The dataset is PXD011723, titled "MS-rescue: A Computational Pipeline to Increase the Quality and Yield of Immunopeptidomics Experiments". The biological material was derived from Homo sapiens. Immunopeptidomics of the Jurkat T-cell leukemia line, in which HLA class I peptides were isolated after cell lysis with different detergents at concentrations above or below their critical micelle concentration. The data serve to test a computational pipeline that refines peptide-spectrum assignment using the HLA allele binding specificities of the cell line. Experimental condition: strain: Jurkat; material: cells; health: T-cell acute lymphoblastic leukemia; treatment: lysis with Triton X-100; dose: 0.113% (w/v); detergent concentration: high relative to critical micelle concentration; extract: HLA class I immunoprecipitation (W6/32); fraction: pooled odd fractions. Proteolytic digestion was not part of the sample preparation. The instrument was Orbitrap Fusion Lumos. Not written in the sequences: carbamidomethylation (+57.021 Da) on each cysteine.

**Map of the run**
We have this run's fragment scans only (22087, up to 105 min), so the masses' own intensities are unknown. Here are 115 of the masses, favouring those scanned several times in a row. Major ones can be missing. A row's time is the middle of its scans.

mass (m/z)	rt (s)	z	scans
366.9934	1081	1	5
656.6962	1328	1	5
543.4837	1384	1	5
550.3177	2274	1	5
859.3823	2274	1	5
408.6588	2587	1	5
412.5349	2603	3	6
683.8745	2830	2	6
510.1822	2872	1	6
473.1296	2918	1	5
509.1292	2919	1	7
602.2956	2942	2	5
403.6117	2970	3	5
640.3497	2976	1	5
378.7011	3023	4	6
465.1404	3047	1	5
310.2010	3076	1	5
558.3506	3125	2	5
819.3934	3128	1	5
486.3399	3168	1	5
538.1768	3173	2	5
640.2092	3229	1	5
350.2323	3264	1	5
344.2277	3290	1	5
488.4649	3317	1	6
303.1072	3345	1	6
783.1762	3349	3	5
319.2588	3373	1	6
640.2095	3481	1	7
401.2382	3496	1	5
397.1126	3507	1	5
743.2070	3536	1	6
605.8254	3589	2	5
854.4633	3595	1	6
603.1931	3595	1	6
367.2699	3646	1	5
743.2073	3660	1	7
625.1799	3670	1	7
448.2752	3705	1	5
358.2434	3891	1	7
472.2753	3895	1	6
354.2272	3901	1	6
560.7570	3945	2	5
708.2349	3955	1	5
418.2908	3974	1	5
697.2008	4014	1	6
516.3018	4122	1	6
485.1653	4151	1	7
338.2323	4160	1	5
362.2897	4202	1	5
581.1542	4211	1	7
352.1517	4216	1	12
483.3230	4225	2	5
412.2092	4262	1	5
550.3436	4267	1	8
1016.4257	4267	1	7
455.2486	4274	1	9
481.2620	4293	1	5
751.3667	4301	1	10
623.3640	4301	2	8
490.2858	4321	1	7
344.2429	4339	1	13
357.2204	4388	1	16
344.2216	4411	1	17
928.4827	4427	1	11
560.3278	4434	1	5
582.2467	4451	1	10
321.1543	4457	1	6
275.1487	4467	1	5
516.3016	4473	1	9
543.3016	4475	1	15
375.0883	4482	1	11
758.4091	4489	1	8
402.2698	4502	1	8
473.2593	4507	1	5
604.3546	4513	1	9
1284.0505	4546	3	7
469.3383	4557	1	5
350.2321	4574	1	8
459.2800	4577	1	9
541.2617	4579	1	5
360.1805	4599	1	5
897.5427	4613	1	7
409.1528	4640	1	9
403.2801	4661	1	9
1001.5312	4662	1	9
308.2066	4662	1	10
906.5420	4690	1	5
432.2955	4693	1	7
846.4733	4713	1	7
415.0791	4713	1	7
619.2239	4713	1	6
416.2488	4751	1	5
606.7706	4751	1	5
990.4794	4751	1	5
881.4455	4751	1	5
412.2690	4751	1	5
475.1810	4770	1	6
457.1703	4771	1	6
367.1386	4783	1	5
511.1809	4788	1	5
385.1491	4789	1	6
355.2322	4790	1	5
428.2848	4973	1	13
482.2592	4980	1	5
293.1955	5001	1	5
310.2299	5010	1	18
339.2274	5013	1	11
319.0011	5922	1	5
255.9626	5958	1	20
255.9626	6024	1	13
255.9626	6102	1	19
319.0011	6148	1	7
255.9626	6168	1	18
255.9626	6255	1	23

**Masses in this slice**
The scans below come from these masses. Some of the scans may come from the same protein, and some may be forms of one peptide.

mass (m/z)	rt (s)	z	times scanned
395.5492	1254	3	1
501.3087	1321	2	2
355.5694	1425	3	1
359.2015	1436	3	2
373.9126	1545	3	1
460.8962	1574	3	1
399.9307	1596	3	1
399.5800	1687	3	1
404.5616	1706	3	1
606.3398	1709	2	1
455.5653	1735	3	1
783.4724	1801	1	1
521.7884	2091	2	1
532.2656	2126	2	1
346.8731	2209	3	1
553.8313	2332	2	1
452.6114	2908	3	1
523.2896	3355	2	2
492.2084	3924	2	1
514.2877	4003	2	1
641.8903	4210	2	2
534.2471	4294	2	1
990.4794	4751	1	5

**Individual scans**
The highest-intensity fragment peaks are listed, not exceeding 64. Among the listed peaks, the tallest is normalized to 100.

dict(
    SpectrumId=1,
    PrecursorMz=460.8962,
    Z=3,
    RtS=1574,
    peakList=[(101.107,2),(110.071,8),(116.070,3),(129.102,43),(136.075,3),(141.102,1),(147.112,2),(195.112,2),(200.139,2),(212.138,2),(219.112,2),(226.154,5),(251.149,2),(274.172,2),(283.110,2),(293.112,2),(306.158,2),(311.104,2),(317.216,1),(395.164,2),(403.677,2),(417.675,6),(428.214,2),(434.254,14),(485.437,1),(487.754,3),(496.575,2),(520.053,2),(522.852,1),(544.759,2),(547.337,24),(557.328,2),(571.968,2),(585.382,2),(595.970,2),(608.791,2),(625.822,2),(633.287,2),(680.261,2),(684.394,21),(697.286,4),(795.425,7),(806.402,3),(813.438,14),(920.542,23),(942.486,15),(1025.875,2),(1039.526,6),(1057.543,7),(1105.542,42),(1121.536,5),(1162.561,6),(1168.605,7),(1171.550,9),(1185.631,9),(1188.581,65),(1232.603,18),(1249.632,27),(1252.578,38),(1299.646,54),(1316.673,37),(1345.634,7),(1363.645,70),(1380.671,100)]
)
Marked peaks: 306.158 -> y2 +RM; 434.254 -> y3 +K; 547.337 -> y4 +L; 274.172 -> y4^2+; 684.394 -> y5 +H; 813.438 -> y6 +E; 942.486 -> y7 +E; 1105.542 -> y8 +Y; 1252.578 -> y9 +M[+15.9949]; 697.286 -> b5; 417.675 -> b6^2+ +H; 795.425 -> y6-H2O; 544.759 -> y8-NH3^2+; 1188.581 -> y9-CH4SO; 212.138 -> b2-CH4SO; 633.287 -> b5-CH4SO; 680.261 -> b5-NH3; 101.107 -> a1; 1380.671 -> prec; 110.071 -> imm H; 136.075 -> imm Y
Best candidate: KM[+15.9949]YEEHLKRM (very strong, 99%)
Source protein: Enhancer of rudimentary homolog (ERH, P84090)

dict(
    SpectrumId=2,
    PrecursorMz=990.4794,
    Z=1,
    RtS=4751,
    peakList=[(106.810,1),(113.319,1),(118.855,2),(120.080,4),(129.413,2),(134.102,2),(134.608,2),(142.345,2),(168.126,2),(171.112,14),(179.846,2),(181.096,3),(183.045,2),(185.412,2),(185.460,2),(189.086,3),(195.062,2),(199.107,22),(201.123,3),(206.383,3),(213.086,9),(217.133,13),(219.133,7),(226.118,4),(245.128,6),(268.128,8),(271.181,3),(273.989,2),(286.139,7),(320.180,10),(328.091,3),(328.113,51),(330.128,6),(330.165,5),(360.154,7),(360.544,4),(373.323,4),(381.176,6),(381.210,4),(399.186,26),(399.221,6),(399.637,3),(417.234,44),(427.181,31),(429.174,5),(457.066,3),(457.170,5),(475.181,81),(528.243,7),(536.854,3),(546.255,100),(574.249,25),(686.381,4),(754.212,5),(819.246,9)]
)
Marked peaks: 219.133 -> y2 +SL; 320.180 -> y3 +T; 417.234 -> y4 +P; 245.128 -> b2 +FP; 360.154 -> b3 +D; 475.181 -> b4 +D; 574.249 -> b5 +V; 201.123 -> y2-H2O; 399.221 -> y4-H2O; 457.170 -> b4-H2O; 217.133 -> a2; 546.255 -> a5; 268.128 -> int(PTS-H2O); 286.139 -> int(PTS); 328.113 -> int(PDD); 330.128 -> int(DDV); 427.181 -> int(PDDV); 120.080 -> imm F
Best candidate: FPDDVPTSL (very strong, 99%)
Source protein: KAT8 regulatory NSL complex subunit 1 (KANSL1, Q7Z3B3)

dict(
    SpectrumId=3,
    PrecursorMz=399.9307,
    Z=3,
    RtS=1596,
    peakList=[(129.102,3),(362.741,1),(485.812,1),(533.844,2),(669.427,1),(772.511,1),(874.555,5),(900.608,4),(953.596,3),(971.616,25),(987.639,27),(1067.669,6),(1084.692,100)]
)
Marked peaks: 772.511 -> y6; 900.608 -> y7 +K; 987.639 -> y8 +S; 1084.692 -> y9 +P; 533.844 -> b9^2+; 485.812 -> y8-NH3^2+; 1067.669 -> y9-NH3
Best candidate: IPSKSRLKRL (very strong, 99%)
Source protein: Chromatin assembly factor 1 subunit A (CHAF1A, Q13111)

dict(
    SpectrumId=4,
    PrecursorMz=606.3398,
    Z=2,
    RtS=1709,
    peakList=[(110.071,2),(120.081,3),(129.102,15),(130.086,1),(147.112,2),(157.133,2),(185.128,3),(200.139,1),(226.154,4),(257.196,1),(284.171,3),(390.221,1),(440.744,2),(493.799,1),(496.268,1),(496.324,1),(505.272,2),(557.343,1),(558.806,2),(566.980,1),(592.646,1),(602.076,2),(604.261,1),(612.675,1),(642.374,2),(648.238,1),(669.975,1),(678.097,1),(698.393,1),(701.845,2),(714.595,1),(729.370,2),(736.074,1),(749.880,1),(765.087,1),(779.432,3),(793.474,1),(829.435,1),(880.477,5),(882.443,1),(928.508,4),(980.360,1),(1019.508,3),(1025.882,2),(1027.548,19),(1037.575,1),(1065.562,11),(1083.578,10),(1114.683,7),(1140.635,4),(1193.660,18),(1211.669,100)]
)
Marked peaks: 147.112 -> y1 +K; 284.171 -> y2 +H; 642.374 -> y5 +KMV; 779.432 -> y6 +H; 390.221 -> y6^2+; 880.477 -> y7 +T; 440.744 -> y7^2+; 1027.548 -> y8 +F; 1140.635 -> y9 +L; 185.128 -> b2 +AL; 698.393 -> b6; 829.435 -> b7 +M; 928.508 -> b8 +V; 1065.562 -> b9 +H; 129.102 -> y1-H2O; 130.086 -> y1-NH3; 496.268 -> y4-H2O; 505.272 -> y8-H2O^2+; 157.133 -> a2; 1037.575 -> a9; 1211.669 -> prec; 110.071 -> imm H; 120.081 -> imm F
Best candidate: ALFTHKMVHK (very strong, 99%)
Source protein: Zinc finger Y-chromosomal protein (ZFY, P08048) (or a close relative)

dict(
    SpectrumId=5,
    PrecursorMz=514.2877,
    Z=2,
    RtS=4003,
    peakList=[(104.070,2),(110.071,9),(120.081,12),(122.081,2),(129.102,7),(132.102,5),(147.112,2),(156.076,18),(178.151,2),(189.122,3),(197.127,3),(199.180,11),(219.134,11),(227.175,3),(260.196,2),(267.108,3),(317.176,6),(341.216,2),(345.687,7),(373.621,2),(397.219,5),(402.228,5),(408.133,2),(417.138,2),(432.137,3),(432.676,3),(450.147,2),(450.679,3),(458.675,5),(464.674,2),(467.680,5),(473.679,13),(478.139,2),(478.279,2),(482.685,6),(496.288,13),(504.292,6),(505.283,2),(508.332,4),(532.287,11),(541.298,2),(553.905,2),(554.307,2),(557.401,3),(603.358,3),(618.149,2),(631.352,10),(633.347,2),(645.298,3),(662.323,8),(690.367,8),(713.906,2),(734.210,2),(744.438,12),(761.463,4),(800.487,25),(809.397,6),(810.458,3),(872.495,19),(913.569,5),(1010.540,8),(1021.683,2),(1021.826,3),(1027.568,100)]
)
Marked peaks: 156.076 -> y1 +H; 397.219 -> y3 +LQ; 496.288 -> y4 +V; 633.347 -> y5 +H; 317.176 -> y5^2+; 690.367 -> y6 +G; 345.687 -> y6^2+; 402.228 -> y7^2+ +L; 532.287 -> b5; 631.352 -> b6 +V; 744.438 -> b7 +L; 872.495 -> b8 +Q; 267.108 -> y2-NH3; 478.279 -> y4-H2O; 197.127 -> a2; 504.292 -> a5; 603.358 -> a6; 505.283 -> prec-H2O^2+; 1027.568 -> prec; 341.216 -> int(VLQ); 110.071 -> imm H
Best candidate: [-17.0265]-QLLGHVLQH (very strong, 99%)
Source protein: Cadherin EGF LAG seven-pass G-type receptor 1 (CELSR1, Q9NYQ6)

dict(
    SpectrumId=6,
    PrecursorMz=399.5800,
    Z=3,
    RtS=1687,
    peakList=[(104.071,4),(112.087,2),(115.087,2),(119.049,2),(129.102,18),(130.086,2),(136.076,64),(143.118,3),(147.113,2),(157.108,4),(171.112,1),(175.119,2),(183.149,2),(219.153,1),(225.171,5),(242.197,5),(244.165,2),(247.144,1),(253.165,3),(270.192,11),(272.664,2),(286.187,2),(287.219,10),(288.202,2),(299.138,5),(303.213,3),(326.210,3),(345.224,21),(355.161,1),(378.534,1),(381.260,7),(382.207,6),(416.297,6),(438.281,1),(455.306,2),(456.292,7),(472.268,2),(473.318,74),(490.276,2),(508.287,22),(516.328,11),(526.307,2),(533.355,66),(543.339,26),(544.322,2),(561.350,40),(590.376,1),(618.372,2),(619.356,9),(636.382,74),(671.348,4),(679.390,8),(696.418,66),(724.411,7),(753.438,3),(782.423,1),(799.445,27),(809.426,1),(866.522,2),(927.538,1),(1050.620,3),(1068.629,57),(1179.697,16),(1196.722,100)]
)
Marked peaks: 147.113 -> y1 +K; 303.213 -> y2 +R; 416.297 -> y3 +L; 473.318 -> y4 +G; 636.382 -> y5 +Y; 799.445 -> y6 +Y; 927.538 -> y7 +K; 270.192 -> b2 +RL; 561.350 -> b4 +KY; 724.411 -> b5 +Y; 1050.620 -> b8 +GLR; 129.102 -> y1-H2O; 130.086 -> y1-NH3; 286.187 -> y2-NH3; 455.306 -> y4-H2O; 456.292 -> y4-NH3; 619.356 -> y5-NH3; 782.423 -> y6-NH3; 253.165 -> b2-NH3; 381.260 -> b3-NH3; 543.339 -> b4-H2O; 544.322 -> b4-NH3; 272.664 -> b4-NH3^2+; 242.197 -> a2; 533.355 -> a4; 696.418 -> a5; 1196.722 -> prec; 143.118 -> int(GL-CO); 171.112 -> int(GL); 490.276 -> int(YGLR); 112.087 -> imm R-NH3; 136.076 -> imm Y
Best candidate: RLKYYGLRK (very strong, 99%)
Source protein: DNA topoisomerase 2-alpha (TOP2A, P11388)

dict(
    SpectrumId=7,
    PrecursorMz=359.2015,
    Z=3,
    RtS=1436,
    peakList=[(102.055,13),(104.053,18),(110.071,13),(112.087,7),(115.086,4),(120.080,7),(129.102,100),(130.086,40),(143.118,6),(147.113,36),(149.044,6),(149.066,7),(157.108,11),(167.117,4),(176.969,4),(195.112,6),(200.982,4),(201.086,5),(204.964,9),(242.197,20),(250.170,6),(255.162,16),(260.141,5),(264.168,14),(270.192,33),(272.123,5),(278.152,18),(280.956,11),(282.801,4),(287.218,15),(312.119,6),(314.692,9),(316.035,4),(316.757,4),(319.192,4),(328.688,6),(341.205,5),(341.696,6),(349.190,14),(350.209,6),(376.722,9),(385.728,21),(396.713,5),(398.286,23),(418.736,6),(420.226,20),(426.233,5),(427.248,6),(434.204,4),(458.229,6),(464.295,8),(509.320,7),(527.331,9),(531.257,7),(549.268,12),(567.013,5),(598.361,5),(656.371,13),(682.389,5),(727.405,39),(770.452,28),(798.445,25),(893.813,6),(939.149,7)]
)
Marked peaks: 147.113 -> y1 +K; 278.152 -> y2 +M; 349.190 -> y3 +A; 420.226 -> y4 +A; 549.268 -> y5 +E; 270.192 -> b2 +RL; 398.286 -> b3 +K; 527.331 -> b4 +E; 264.168 -> b4^2+; 656.371 -> b5 +E; 328.688 -> b5^2+; 727.405 -> b6 +A; 798.445 -> b7 +A; 129.102 -> y1-H2O; 130.086 -> y1-NH3; 260.141 -> y2-H2O; 531.257 -> y5-H2O; 509.320 -> b4-H2O; 255.162 -> b4-H2O^2+; 242.197 -> a2; 770.452 -> a7; 201.086 -> int(EA); 272.123 -> int(EAA); 102.055 -> imm E; 104.053 -> imm M; 112.087 -> imm R-NH3
Best candidate: RLKEEAAMK (very strong, 99%)
Source protein: Protein FAM162A (FAM162A, Q96A26)

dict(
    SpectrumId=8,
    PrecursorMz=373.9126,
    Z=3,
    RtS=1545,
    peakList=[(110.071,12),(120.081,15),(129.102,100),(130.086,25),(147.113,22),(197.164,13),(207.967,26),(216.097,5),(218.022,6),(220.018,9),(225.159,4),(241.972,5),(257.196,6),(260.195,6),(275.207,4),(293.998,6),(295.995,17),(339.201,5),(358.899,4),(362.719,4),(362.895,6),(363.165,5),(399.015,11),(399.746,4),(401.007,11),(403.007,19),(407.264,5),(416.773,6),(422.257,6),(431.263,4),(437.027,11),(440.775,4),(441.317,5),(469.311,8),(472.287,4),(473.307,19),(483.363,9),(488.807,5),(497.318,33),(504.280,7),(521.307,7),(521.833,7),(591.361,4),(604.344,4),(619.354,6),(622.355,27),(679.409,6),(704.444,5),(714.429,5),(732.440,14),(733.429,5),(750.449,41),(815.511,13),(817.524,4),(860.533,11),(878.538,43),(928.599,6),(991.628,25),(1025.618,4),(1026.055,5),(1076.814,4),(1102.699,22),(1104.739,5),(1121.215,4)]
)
Marked peaks: 147.113 -> y1 +K; 260.195 -> y2 +L; 407.264 -> y3 +F; 521.307 -> y4 +N; 622.355 -> y5 +T; 750.449 -> y6 +K; 878.538 -> y7 +K; 991.628 -> y8 +I; 860.533 -> b7; 129.102 -> y1-H2O; 130.086 -> y1-NH3; 504.280 -> y4-NH3; 604.344 -> y5-H2O; 732.440 -> y6-H2O; 733.429 -> y6-NH3; 431.263 -> y7-NH3^2+; 225.159 -> b2-NH3; 422.257 -> b7-NH3^2+; 363.165 -> int(TNF); 472.287 -> int(KKTN); 120.081 -> imm F
Best candidate: KIKKTNFLK (very strong, 99%)
Source protein: Origin recognition complex subunit 5 (ORC5, O43913)

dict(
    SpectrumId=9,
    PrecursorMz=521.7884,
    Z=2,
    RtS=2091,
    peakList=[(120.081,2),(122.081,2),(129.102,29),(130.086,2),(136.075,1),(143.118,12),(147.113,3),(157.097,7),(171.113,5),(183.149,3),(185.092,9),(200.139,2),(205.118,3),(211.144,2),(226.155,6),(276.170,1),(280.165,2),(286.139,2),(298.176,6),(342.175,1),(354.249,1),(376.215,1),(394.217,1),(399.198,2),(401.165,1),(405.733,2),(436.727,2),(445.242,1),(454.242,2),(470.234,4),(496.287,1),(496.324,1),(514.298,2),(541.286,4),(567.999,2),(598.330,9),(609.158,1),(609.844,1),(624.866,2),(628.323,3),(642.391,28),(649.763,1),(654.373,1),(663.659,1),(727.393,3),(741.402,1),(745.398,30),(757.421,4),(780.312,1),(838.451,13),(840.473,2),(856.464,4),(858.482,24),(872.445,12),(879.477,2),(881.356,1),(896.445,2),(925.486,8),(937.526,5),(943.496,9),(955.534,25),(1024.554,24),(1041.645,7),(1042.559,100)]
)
Marked peaks: 205.118 -> y2 +SV; 342.175 -> y3 +H; 399.198 -> y4 +G; 470.234 -> y5 +A; 598.330 -> y6 +K; 745.398 -> y7 +F; 858.482 -> y8 +I; 955.534 -> y9 +P; 185.092 -> b2 +SP; 298.176 -> b3 +I; 445.242 -> b4 +F; 838.451 -> b8; 925.486 -> b9 +S; 727.393 -> y7-H2O; 840.473 -> y8-H2O; 937.526 -> y9-H2O; 280.165 -> b3-H2O; 454.242 -> b9-H2O^2+; 157.097 -> a2; 1042.559 -> prec; 394.217 -> int(KAGH); 120.081 -> imm F
Best candidate: SPIFKAGHSV (very strong, 99%)
Source protein: Integrin alpha-L (ITGAL, P20701)

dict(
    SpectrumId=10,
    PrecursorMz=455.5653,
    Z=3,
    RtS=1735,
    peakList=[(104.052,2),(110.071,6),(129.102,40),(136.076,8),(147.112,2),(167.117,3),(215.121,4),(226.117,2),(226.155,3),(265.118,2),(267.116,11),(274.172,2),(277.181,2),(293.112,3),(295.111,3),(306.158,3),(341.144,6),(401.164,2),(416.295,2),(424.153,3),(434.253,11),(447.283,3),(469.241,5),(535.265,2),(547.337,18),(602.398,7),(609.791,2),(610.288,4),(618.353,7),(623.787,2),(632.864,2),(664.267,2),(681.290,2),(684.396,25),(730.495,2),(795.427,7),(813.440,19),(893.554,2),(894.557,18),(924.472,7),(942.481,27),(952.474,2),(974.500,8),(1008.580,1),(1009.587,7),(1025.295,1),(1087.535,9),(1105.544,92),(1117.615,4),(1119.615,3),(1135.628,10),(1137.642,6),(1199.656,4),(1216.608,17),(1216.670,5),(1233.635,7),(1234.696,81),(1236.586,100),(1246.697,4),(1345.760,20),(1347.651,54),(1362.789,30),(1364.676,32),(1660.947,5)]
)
Compared with scan 1, this peptide measures about 15.99 Da lighter. Recurring here: scan 1's y2, y3, y4, y4^2+, y5, y6, y7 and y8. Shifted by that mass: scan 1's b5 to 681.290, y9 to 1236.586.
Marked peaks: 306.158 -> y2 +RM; 434.253 -> y3 +K; 547.337 -> y4 +L; 274.172 -> y4^2+; 684.396 -> y5 +H; 813.440 -> y6 +E; 942.481 -> y7 +E; 1105.544 -> y8 +Y; 1236.586 -> y9 +M; 681.290 -> b5; 795.427 -> y6-H2O; 924.472 -> y7-H2O; 1087.535 -> y8-H2O; 609.791 -> y9-H2O^2+; 610.288 -> y9-NH3^2+; 664.267 -> b5-NH3; 401.164 -> b6-NH3^2+; 1364.676 -> prec; 265.118 -> int(YE-CO); 267.116 -> int(MY-CO); 293.112 -> int(YE); 295.111 -> int(MY); 424.153 -> int(MYE); 104.052 -> imm M; 110.071 -> imm H; 136.076 -> imm Y
Best candidate: KMYEEHLKRM (very strong, 99%)
Source protein: Enhancer of rudimentary homolog (ERH, P84090)
Likely interfering peptide: KPQDYKKRLSV, charge 3, m/z 454.60; its peaks: 226.155 -> b2; 469.241 -> b4; 602.398 -> y5; 730.495 -> y6; 893.554 -> y7; 1008.580 -> y8

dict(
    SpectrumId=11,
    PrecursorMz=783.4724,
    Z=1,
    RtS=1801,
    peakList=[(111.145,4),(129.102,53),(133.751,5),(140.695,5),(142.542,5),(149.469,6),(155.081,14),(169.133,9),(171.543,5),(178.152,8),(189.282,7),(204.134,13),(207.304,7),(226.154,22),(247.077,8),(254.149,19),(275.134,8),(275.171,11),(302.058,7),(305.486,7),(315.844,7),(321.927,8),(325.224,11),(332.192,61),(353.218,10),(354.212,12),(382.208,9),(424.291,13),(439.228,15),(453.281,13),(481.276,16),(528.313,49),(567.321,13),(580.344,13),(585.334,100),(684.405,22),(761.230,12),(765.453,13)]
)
Marked peaks: 204.134 -> y2 +GK; 275.171 -> y3 +A; 332.192 -> y4 +G; 528.313 -> y6 +PV; 585.334 -> y7 +G; 684.405 -> y8 +V; 353.218 -> b4; 580.344 -> b7 +VGA; 129.102 -> y1-H2O; 325.224 -> a4; 765.453 -> prec-H2O; 155.081 -> int(GP); 254.149 -> int(VGP); 382.208 -> int(PVGAG)
Best candidate: VVGPVGAGK (very strong, 99%)
Source protein: ATP-binding cassette sub-family C member 4 (ABCC4, O15439) (or a close relative)

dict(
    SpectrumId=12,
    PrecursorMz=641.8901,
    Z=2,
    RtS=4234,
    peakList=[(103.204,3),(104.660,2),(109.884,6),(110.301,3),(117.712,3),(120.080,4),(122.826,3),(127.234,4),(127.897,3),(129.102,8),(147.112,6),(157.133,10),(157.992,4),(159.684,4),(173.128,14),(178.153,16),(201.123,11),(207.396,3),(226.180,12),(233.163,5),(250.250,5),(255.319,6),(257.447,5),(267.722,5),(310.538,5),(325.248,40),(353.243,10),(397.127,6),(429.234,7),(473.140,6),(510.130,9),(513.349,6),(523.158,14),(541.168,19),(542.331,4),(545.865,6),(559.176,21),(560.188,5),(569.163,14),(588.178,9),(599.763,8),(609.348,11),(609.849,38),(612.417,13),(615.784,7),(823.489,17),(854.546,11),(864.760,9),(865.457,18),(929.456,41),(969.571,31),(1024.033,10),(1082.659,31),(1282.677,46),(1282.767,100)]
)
Marked peaks: 147.112 -> y1 +K; 513.349 -> y4 +LRP; 612.417 -> y5 +V; 854.546 -> y7 +LE; 969.571 -> y8 +D; 1082.659 -> y9 +I; 201.123 -> b2 +SL; 429.234 -> b4 +ID; 129.102 -> y1-H2O; 173.128 -> a2; 1282.767 -> prec
Best candidate: SLIDLEVLRPK (very strong, 99%)
Source protein: Intraflagellar transport protein 122 homolog (IFT122, Q9HBG6)

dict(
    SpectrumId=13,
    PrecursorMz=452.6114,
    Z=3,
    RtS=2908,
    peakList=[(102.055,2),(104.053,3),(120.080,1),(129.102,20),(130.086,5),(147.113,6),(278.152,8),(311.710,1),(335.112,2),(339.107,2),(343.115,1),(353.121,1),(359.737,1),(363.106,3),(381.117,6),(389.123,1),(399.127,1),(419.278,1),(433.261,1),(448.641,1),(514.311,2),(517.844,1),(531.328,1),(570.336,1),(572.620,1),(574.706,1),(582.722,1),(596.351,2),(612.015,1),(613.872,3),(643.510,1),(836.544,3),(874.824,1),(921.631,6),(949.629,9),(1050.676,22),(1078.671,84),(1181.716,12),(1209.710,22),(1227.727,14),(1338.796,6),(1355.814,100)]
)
Marked peaks: 147.113 -> y1 +K; 278.152 -> y2 +M; 311.710 -> b5^2+; 836.544 -> b7 +IT; 949.629 -> b8 +I; 1078.671 -> b9 +E; 1209.710 -> b10 +M; 129.102 -> y1-H2O; 130.086 -> y1-NH3; 120.080 -> b2-NH3^2+; 359.737 -> b6-NH3^2+; 531.328 -> b9-NH3^2+; 596.351 -> b10-H2O^2+; 921.631 -> a8; 1050.676 -> a9; 1181.716 -> a10; 1355.814 -> prec; 102.055 -> imm E; 104.053 -> imm M
Best candidate: RVIPRITIEMK (very strong, 99%)
Source protein: DNA topoisomerase 2-alpha (TOP2A, P11388)

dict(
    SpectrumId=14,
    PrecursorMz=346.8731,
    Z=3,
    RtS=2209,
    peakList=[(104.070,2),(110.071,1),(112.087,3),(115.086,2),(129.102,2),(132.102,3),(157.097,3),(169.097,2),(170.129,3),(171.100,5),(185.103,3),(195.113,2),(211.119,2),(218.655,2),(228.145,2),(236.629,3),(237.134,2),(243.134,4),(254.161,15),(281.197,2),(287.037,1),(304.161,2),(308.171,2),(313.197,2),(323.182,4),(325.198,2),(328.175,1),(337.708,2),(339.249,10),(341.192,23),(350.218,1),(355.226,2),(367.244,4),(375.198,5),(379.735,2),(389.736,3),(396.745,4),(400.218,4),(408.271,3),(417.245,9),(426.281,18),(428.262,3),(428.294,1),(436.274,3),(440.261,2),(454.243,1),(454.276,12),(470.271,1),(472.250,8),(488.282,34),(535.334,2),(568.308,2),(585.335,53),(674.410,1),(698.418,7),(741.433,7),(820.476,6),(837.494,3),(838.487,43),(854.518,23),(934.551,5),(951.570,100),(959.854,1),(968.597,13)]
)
Marked peaks: 132.102 -> y1 +L; 417.245 -> y3 +RE; 488.282 -> y4 +A; 585.335 -> y5 +P; 698.418 -> y6 +L; 854.518 -> y7 +R; 951.570 -> y8 +P; 341.192 -> b3 +SPR; 171.100 -> b3^2+; 454.276 -> b4 +L; 389.736 -> b7^2+ +PAR; 243.134 -> y2-H2O; 400.218 -> y3-NH3; 470.271 -> y4-H2O; 568.308 -> y5-NH3; 837.494 -> y7-NH3; 934.551 -> y8-NH3; 323.182 -> b3-H2O; 157.097 -> a2; 313.197 -> a3; 426.281 -> a4; 169.097 -> int(PA); 228.145 -> int(AR); 254.161 -> int(PR); 325.198 -> int(PAR); 367.244 -> int(PRL); 454.243 -> int(PARE); 535.334 -> int(PRLPA); 112.087 -> imm R-NH3
Best candidate: SPRLPAREL (very strong, 99%)
Source protein: Iron-sulfur cluster assembly enzyme ISCU (ISCU, Q9H1K1)

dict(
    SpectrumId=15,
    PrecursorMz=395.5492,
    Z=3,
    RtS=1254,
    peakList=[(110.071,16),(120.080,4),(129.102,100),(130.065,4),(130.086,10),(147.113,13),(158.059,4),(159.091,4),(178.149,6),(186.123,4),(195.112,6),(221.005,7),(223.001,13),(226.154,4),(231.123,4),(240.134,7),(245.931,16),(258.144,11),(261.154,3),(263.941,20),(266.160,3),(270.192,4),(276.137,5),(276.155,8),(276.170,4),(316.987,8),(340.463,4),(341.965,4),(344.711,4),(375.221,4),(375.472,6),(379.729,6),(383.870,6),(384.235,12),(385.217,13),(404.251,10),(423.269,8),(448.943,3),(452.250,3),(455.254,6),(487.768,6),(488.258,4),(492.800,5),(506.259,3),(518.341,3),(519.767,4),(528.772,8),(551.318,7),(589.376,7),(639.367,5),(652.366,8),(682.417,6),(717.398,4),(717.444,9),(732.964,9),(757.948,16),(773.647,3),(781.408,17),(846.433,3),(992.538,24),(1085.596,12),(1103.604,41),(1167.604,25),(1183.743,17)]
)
Marked peaks: 147.113 -> y1 +K; 276.155 -> y2 +E; 404.251 -> y3 +K; 551.318 -> y4 +F; 652.366 -> y5 +T; 781.408 -> y6 +E; 528.772 -> y8^2+ +M[+15.9949]K; 276.137 -> b2 +KM[+15.9949]; 519.767 -> b8^2+; 129.102 -> y1-H2O; 130.086 -> y1-NH3; 258.144 -> y2-H2O; 992.538 -> y8-CH4SO; 120.080 -> imm F
Best candidate: KM[+15.9949]KETFKEK (very strong, 99%)
Source protein: Peroxisomal trans-2-enoyl-CoA reductase (PECR, Q9BY49)

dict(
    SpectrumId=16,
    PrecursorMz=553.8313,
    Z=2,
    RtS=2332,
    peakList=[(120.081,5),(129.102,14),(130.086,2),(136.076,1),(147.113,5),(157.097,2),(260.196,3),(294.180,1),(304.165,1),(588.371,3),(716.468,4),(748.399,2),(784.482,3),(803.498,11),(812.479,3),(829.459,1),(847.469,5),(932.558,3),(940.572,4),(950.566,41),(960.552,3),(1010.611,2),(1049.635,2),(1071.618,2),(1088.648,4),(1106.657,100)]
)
Marked peaks: 147.113 -> y1 +K; 260.196 -> y2 +L; 588.371 -> y5 +QTV; 716.468 -> y6 +K; 803.498 -> y7 +S; 950.566 -> y8 +F; 1049.635 -> y9 +V; 157.097 -> b2 +GV; 304.165 -> b3 +F; 748.399 -> b7; 847.469 -> b8 +V; 960.552 -> b9 +L; 130.086 -> y1-NH3; 932.558 -> y8-H2O; 829.459 -> b8-H2O; 129.102 -> a2; 1106.657 -> prec; 120.081 -> imm F
Best candidate: GVFSKQTVLK (very strong, 99%)
Source protein: KAT8 regulatory NSL complex subunit 1 (KANSL1, Q7Z3B3)

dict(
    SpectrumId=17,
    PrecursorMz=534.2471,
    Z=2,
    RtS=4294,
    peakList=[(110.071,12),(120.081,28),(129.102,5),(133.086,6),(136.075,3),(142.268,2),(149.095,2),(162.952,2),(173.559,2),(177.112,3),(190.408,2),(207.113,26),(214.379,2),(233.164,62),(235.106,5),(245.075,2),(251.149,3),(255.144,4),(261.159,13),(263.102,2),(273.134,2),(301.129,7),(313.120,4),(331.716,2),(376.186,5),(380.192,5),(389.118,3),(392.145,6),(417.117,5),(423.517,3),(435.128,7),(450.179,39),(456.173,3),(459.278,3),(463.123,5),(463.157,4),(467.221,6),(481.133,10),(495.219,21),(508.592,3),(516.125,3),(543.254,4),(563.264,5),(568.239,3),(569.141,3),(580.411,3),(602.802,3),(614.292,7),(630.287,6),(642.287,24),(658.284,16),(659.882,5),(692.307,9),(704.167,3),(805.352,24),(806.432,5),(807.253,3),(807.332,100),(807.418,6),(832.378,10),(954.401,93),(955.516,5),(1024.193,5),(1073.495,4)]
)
Marked peaks: 313.120 -> y2 +YM; 450.179 -> y3 +H; 563.264 -> y4 +I; 692.307 -> y5 +E; 807.332 -> y6 +D; 954.401 -> y7 +F; 261.159 -> b2 +IF; 376.186 -> b3 +D; 233.164 -> a2; 235.106 -> int(FD-CO); 245.075 -> int(DE); 251.149 -> int(IH); 263.102 -> int(FD); 273.134 -> int(HY-CO); 301.129 -> int(HY); 380.192 -> int(EIH); 392.145 -> int(FDE); 495.219 -> int(DEIH); 543.254 -> int(EIHY); 110.071 -> imm H; 120.081 -> imm F; 136.075 -> imm Y
Best candidate: IFDEIHYM (very strong, 99%)
Source protein: Exosome RNA helicase MTR4 (MTREX, P42285)

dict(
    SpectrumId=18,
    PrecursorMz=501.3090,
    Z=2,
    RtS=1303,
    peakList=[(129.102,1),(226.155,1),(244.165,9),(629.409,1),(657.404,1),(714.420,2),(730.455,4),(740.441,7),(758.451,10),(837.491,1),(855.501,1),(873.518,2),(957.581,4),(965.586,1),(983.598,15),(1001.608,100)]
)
Marked peaks: 244.165 -> y2 +PK; 657.404 -> b6; 758.451 -> b7 +T; 855.501 -> b8 +P; 129.102 -> y1-H2O; 226.155 -> y2-H2O; 740.441 -> b7-H2O; 837.491 -> b8-H2O; 629.409 -> a6; 730.455 -> a7; 1001.608 -> prec
Best candidate: RSAKTLTPK (strong, 90%)
Source protein: Dihydroxyacetone phosphate acyltransferase (GNPAT, O15228)

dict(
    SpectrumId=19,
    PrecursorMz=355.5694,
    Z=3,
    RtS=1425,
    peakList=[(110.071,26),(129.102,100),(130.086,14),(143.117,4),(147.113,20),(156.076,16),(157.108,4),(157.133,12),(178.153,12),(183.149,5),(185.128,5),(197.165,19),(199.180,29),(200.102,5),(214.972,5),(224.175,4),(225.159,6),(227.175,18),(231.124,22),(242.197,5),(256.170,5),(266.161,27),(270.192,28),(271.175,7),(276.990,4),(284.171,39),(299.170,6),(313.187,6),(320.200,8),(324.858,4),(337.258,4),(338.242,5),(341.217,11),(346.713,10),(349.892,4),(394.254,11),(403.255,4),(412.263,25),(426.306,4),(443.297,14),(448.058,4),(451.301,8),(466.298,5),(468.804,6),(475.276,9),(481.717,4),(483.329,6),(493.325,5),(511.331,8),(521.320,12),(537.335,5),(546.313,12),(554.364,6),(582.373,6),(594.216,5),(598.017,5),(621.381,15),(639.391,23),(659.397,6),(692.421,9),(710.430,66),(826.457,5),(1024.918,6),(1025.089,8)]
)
Marked peaks: 147.113 -> y1 +K; 284.171 -> y2 +H; 412.263 -> y3 +K; 511.331 -> y4 +V; 256.170 -> y4^2+; 582.373 -> y5 +A; 639.391 -> y6 +G; 320.200 -> y6^2+; 710.430 -> y7 +A; 468.804 -> y9^2+ +LL; 426.306 -> b4; 483.329 -> b5 +G; 554.364 -> b6 +A; 129.102 -> y1-H2O; 130.086 -> y1-NH3; 266.161 -> y2-H2O; 394.254 -> y3-H2O; 493.325 -> y4-H2O; 224.175 -> b2-H2O; 225.159 -> b2-NH3; 337.258 -> b3-H2O; 338.242 -> b3-NH3; 466.298 -> b5-NH3; 537.335 -> b6-NH3; 349.892 -> prec-NH3^3+; 200.102 -> int(AGA); 299.170 -> int(AGAV); 313.187 -> int(LAGA); 110.071 -> imm H
Best candidate: KLLAGAVKHK (very strong, 99%)
Source protein: PSME3-interacting protein (PSME3IP1, Q9GZU8)

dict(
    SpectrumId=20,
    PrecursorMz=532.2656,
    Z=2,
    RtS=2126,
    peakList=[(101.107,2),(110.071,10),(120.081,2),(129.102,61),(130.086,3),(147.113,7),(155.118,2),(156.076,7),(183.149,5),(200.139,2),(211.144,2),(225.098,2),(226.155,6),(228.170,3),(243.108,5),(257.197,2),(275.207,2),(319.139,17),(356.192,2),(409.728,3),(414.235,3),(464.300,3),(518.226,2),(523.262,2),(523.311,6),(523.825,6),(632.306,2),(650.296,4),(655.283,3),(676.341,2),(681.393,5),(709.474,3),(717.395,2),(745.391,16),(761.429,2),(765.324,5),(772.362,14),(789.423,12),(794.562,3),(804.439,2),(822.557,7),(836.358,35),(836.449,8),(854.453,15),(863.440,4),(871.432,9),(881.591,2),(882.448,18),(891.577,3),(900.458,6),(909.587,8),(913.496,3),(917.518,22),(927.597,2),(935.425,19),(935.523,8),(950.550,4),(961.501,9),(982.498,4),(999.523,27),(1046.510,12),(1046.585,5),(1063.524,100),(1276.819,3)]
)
Marked peaks: 319.139 -> y2 +HY; 650.296 -> y5 +M[+15.9949]AL; 765.324 -> y6 +D; 836.358 -> y7 +A; 935.425 -> y8 +V; 228.170 -> b2 +KV; 414.235 -> b4 +AD; 632.306 -> b6 +M[+15.9949]A; 745.391 -> b7 +L; 882.448 -> b8 +H; 772.362 -> y7-CH4SO; 871.432 -> y8-CH4SO; 211.144 -> b2-NH3; 681.393 -> b7-CH4SO; 101.107 -> a1; 717.395 -> a7; 854.453 -> a8; 523.262 -> prec-H2O^2+; 1063.524 -> prec; 110.071 -> imm H
Best candidate: KVADM[+15.9949]ALHY (very strong, 99%)
Source protein: T-complex protein 1 subunit theta (CCT8, P50990)
Likely interfering peptide: RTLPKILSH, charge 2, m/z 532.83; its peaks: 156.076 -> y1; 243.108 -> y2; 356.192 -> y3; 709.474 -> b6; 822.557 -> b7; 909.587 -> b8

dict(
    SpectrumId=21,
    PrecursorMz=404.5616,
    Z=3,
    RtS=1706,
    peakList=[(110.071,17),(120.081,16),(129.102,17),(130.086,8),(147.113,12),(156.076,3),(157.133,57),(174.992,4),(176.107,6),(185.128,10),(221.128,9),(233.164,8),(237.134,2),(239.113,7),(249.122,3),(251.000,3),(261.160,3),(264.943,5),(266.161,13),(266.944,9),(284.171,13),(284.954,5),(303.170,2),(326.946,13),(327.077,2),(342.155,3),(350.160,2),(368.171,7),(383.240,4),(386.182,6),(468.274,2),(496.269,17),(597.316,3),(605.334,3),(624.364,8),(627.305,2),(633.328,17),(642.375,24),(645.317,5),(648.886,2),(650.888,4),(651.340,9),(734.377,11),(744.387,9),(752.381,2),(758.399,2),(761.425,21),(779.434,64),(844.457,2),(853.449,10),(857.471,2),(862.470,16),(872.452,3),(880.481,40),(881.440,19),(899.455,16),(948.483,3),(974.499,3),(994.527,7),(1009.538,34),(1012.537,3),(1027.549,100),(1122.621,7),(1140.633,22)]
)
The same neutral mass as scan 4, in a different charge state and at about the same time. The peaks in common include scan 4's b2, y1, y2, y5, y6, y7, y8 and y9.
Marked peaks: 147.113 -> y1 +K; 284.171 -> y2 +H; 383.240 -> y3 +V; 642.375 -> y5 +KM; 779.434 -> y6 +H; 880.481 -> y7 +T; 1027.549 -> y8 +F; 1140.633 -> y9 +L; 185.128 -> b2 +AL; 129.102 -> y1-H2O; 130.086 -> y1-NH3; 266.161 -> y2-H2O; 496.269 -> y4-H2O; 862.470 -> y7-H2O; 1009.538 -> y8-H2O; 1122.621 -> y9-H2O; 157.133 -> a2; 221.128 -> int(FT-CO); 233.164 -> int(LF-CO); 237.134 -> int(VH); 239.113 -> int(TH); 249.122 -> int(FT); 261.160 -> int(LF); 368.171 -> int(FTH-H2O); 386.182 -> int(FTH); 110.071 -> imm H; 120.081 -> imm F
Best candidate: ALFTHKMVHK (very strong, 99%)
Source protein: Zinc finger Y-chromosomal protein (ZFY, P08048) (or a close relative)

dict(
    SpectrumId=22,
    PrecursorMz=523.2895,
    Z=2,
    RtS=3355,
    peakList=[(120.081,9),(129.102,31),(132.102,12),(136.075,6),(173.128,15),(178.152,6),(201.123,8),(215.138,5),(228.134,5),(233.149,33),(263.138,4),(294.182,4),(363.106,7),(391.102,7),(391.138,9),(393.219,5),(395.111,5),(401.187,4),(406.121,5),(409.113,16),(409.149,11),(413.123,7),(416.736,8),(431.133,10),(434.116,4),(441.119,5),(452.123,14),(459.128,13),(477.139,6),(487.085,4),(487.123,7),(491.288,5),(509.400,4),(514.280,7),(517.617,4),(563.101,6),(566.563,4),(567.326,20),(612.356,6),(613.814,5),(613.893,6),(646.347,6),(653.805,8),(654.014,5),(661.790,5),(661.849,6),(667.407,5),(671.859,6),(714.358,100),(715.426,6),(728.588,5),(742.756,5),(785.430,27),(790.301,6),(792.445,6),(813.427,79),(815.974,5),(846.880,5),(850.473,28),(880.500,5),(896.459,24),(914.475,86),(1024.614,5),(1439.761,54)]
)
Marked peaks: 132.102 -> y1 +L; 233.149 -> y2 +T; 567.326 -> b5; 714.358 -> b6 +M[+15.9949]; 813.427 -> b7 +V; 914.475 -> b8 +T; 215.138 -> y2-H2O; 850.473 -> b8-CH4SO; 896.459 -> b8-H2O; 785.430 -> a7; 491.288 -> prec-CH4SO^2+; 514.280 -> prec-H2O^2+; 173.128 -> int(VT-CO); 201.123 -> int(VT)
Best candidate: RPVVDM[+15.9949]VTL (very strong, 98%)
Source protein: Integrin alpha-L (ITGAL, P20701)

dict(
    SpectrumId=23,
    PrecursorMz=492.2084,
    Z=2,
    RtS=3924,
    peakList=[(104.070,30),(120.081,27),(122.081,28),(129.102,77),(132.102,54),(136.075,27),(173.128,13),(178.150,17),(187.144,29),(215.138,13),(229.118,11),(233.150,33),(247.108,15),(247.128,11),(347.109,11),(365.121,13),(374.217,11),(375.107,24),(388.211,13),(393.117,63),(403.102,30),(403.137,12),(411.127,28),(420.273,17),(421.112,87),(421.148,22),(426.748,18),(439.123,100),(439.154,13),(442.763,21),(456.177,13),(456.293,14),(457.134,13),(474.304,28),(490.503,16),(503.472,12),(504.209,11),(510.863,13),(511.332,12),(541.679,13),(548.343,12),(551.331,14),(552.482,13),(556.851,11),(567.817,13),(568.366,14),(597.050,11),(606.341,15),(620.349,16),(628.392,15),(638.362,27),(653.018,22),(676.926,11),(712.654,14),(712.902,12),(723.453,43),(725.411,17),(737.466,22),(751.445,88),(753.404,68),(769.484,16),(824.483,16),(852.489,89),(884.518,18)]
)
Marked peaks: none
Best candidate: not identified

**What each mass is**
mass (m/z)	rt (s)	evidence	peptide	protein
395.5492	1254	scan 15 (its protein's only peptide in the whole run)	KM[+15.9949]KETFKEK	PECR (rests on one peptide)
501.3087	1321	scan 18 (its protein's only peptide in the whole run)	RSAKTLTPK	GNPAT (rests on one peptide)
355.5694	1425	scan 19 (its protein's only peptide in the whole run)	KLLAGAVKHK	PSME3IP1 (rests on one peptide)
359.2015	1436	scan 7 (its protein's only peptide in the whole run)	RLKEEAAMK	FAM162A (rests on one peptide)
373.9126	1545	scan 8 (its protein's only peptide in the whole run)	KIKKTNFLK	ORC5 (rests on one peptide)
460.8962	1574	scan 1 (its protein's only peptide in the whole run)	KM[+15.9949]YEEHLKRM	ERH (rests on one peptide)
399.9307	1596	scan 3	IPSKSRLKRL	CHAF1A
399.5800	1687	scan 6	RLKYYGLRK	TOP2A
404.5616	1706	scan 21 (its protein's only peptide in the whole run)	ALFTHKMVHK	ZFY (or a close relative) (rests on one peptide)
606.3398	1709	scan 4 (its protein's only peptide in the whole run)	ALFTHKMVHK	ZFY (or a close relative) (rests on one peptide)
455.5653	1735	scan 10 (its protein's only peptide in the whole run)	KMYEEHLKRM	ERH (rests on one peptide)
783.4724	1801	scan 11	VVGPVGAGK	ABCC4 (or a close relative)
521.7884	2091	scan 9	SPIFKAGHSV	ITGAL
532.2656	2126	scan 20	KVADM[+15.9949]ALHY	CCT8
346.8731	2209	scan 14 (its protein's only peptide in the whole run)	SPRLPAREL	ISCU (rests on one peptide)
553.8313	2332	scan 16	GVFSKQTVLK	KANSL1
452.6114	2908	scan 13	RVIPRITIEMK	TOP2A
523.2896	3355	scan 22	RPVVDM[+15.9949]VTL	ITGAL
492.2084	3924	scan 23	no label	-
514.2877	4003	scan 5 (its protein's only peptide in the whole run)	[-17.0265]-QLLGHVLQH	CELSR1 (rests on one peptide)
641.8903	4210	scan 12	SLIDLEVLRPK	IFT122
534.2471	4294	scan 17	IFDEIHYM	MTREX
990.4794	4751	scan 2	FPDDVPTSL	KANSL1

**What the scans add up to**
- Scans 2 and 16: 2 peptides of KAT8 regulatory NSL complex subunit 1 (KANSL1, Q7Z3B3). These scans cover residues 100-109 and 671-679 of its 1105 residues.
- Scans 6 and 13: 2 peptides of DNA topoisomerase 2-alpha (TOP2A, P11388). These scans cover residues 1026-1034 and 1218-1228 of its 1531 residues.
- Scans 9 and 22: 2 peptides of Integrin alpha-L (ITGAL, P20701). These scans cover residues 613-621 and 865-874 of its 1170 residues.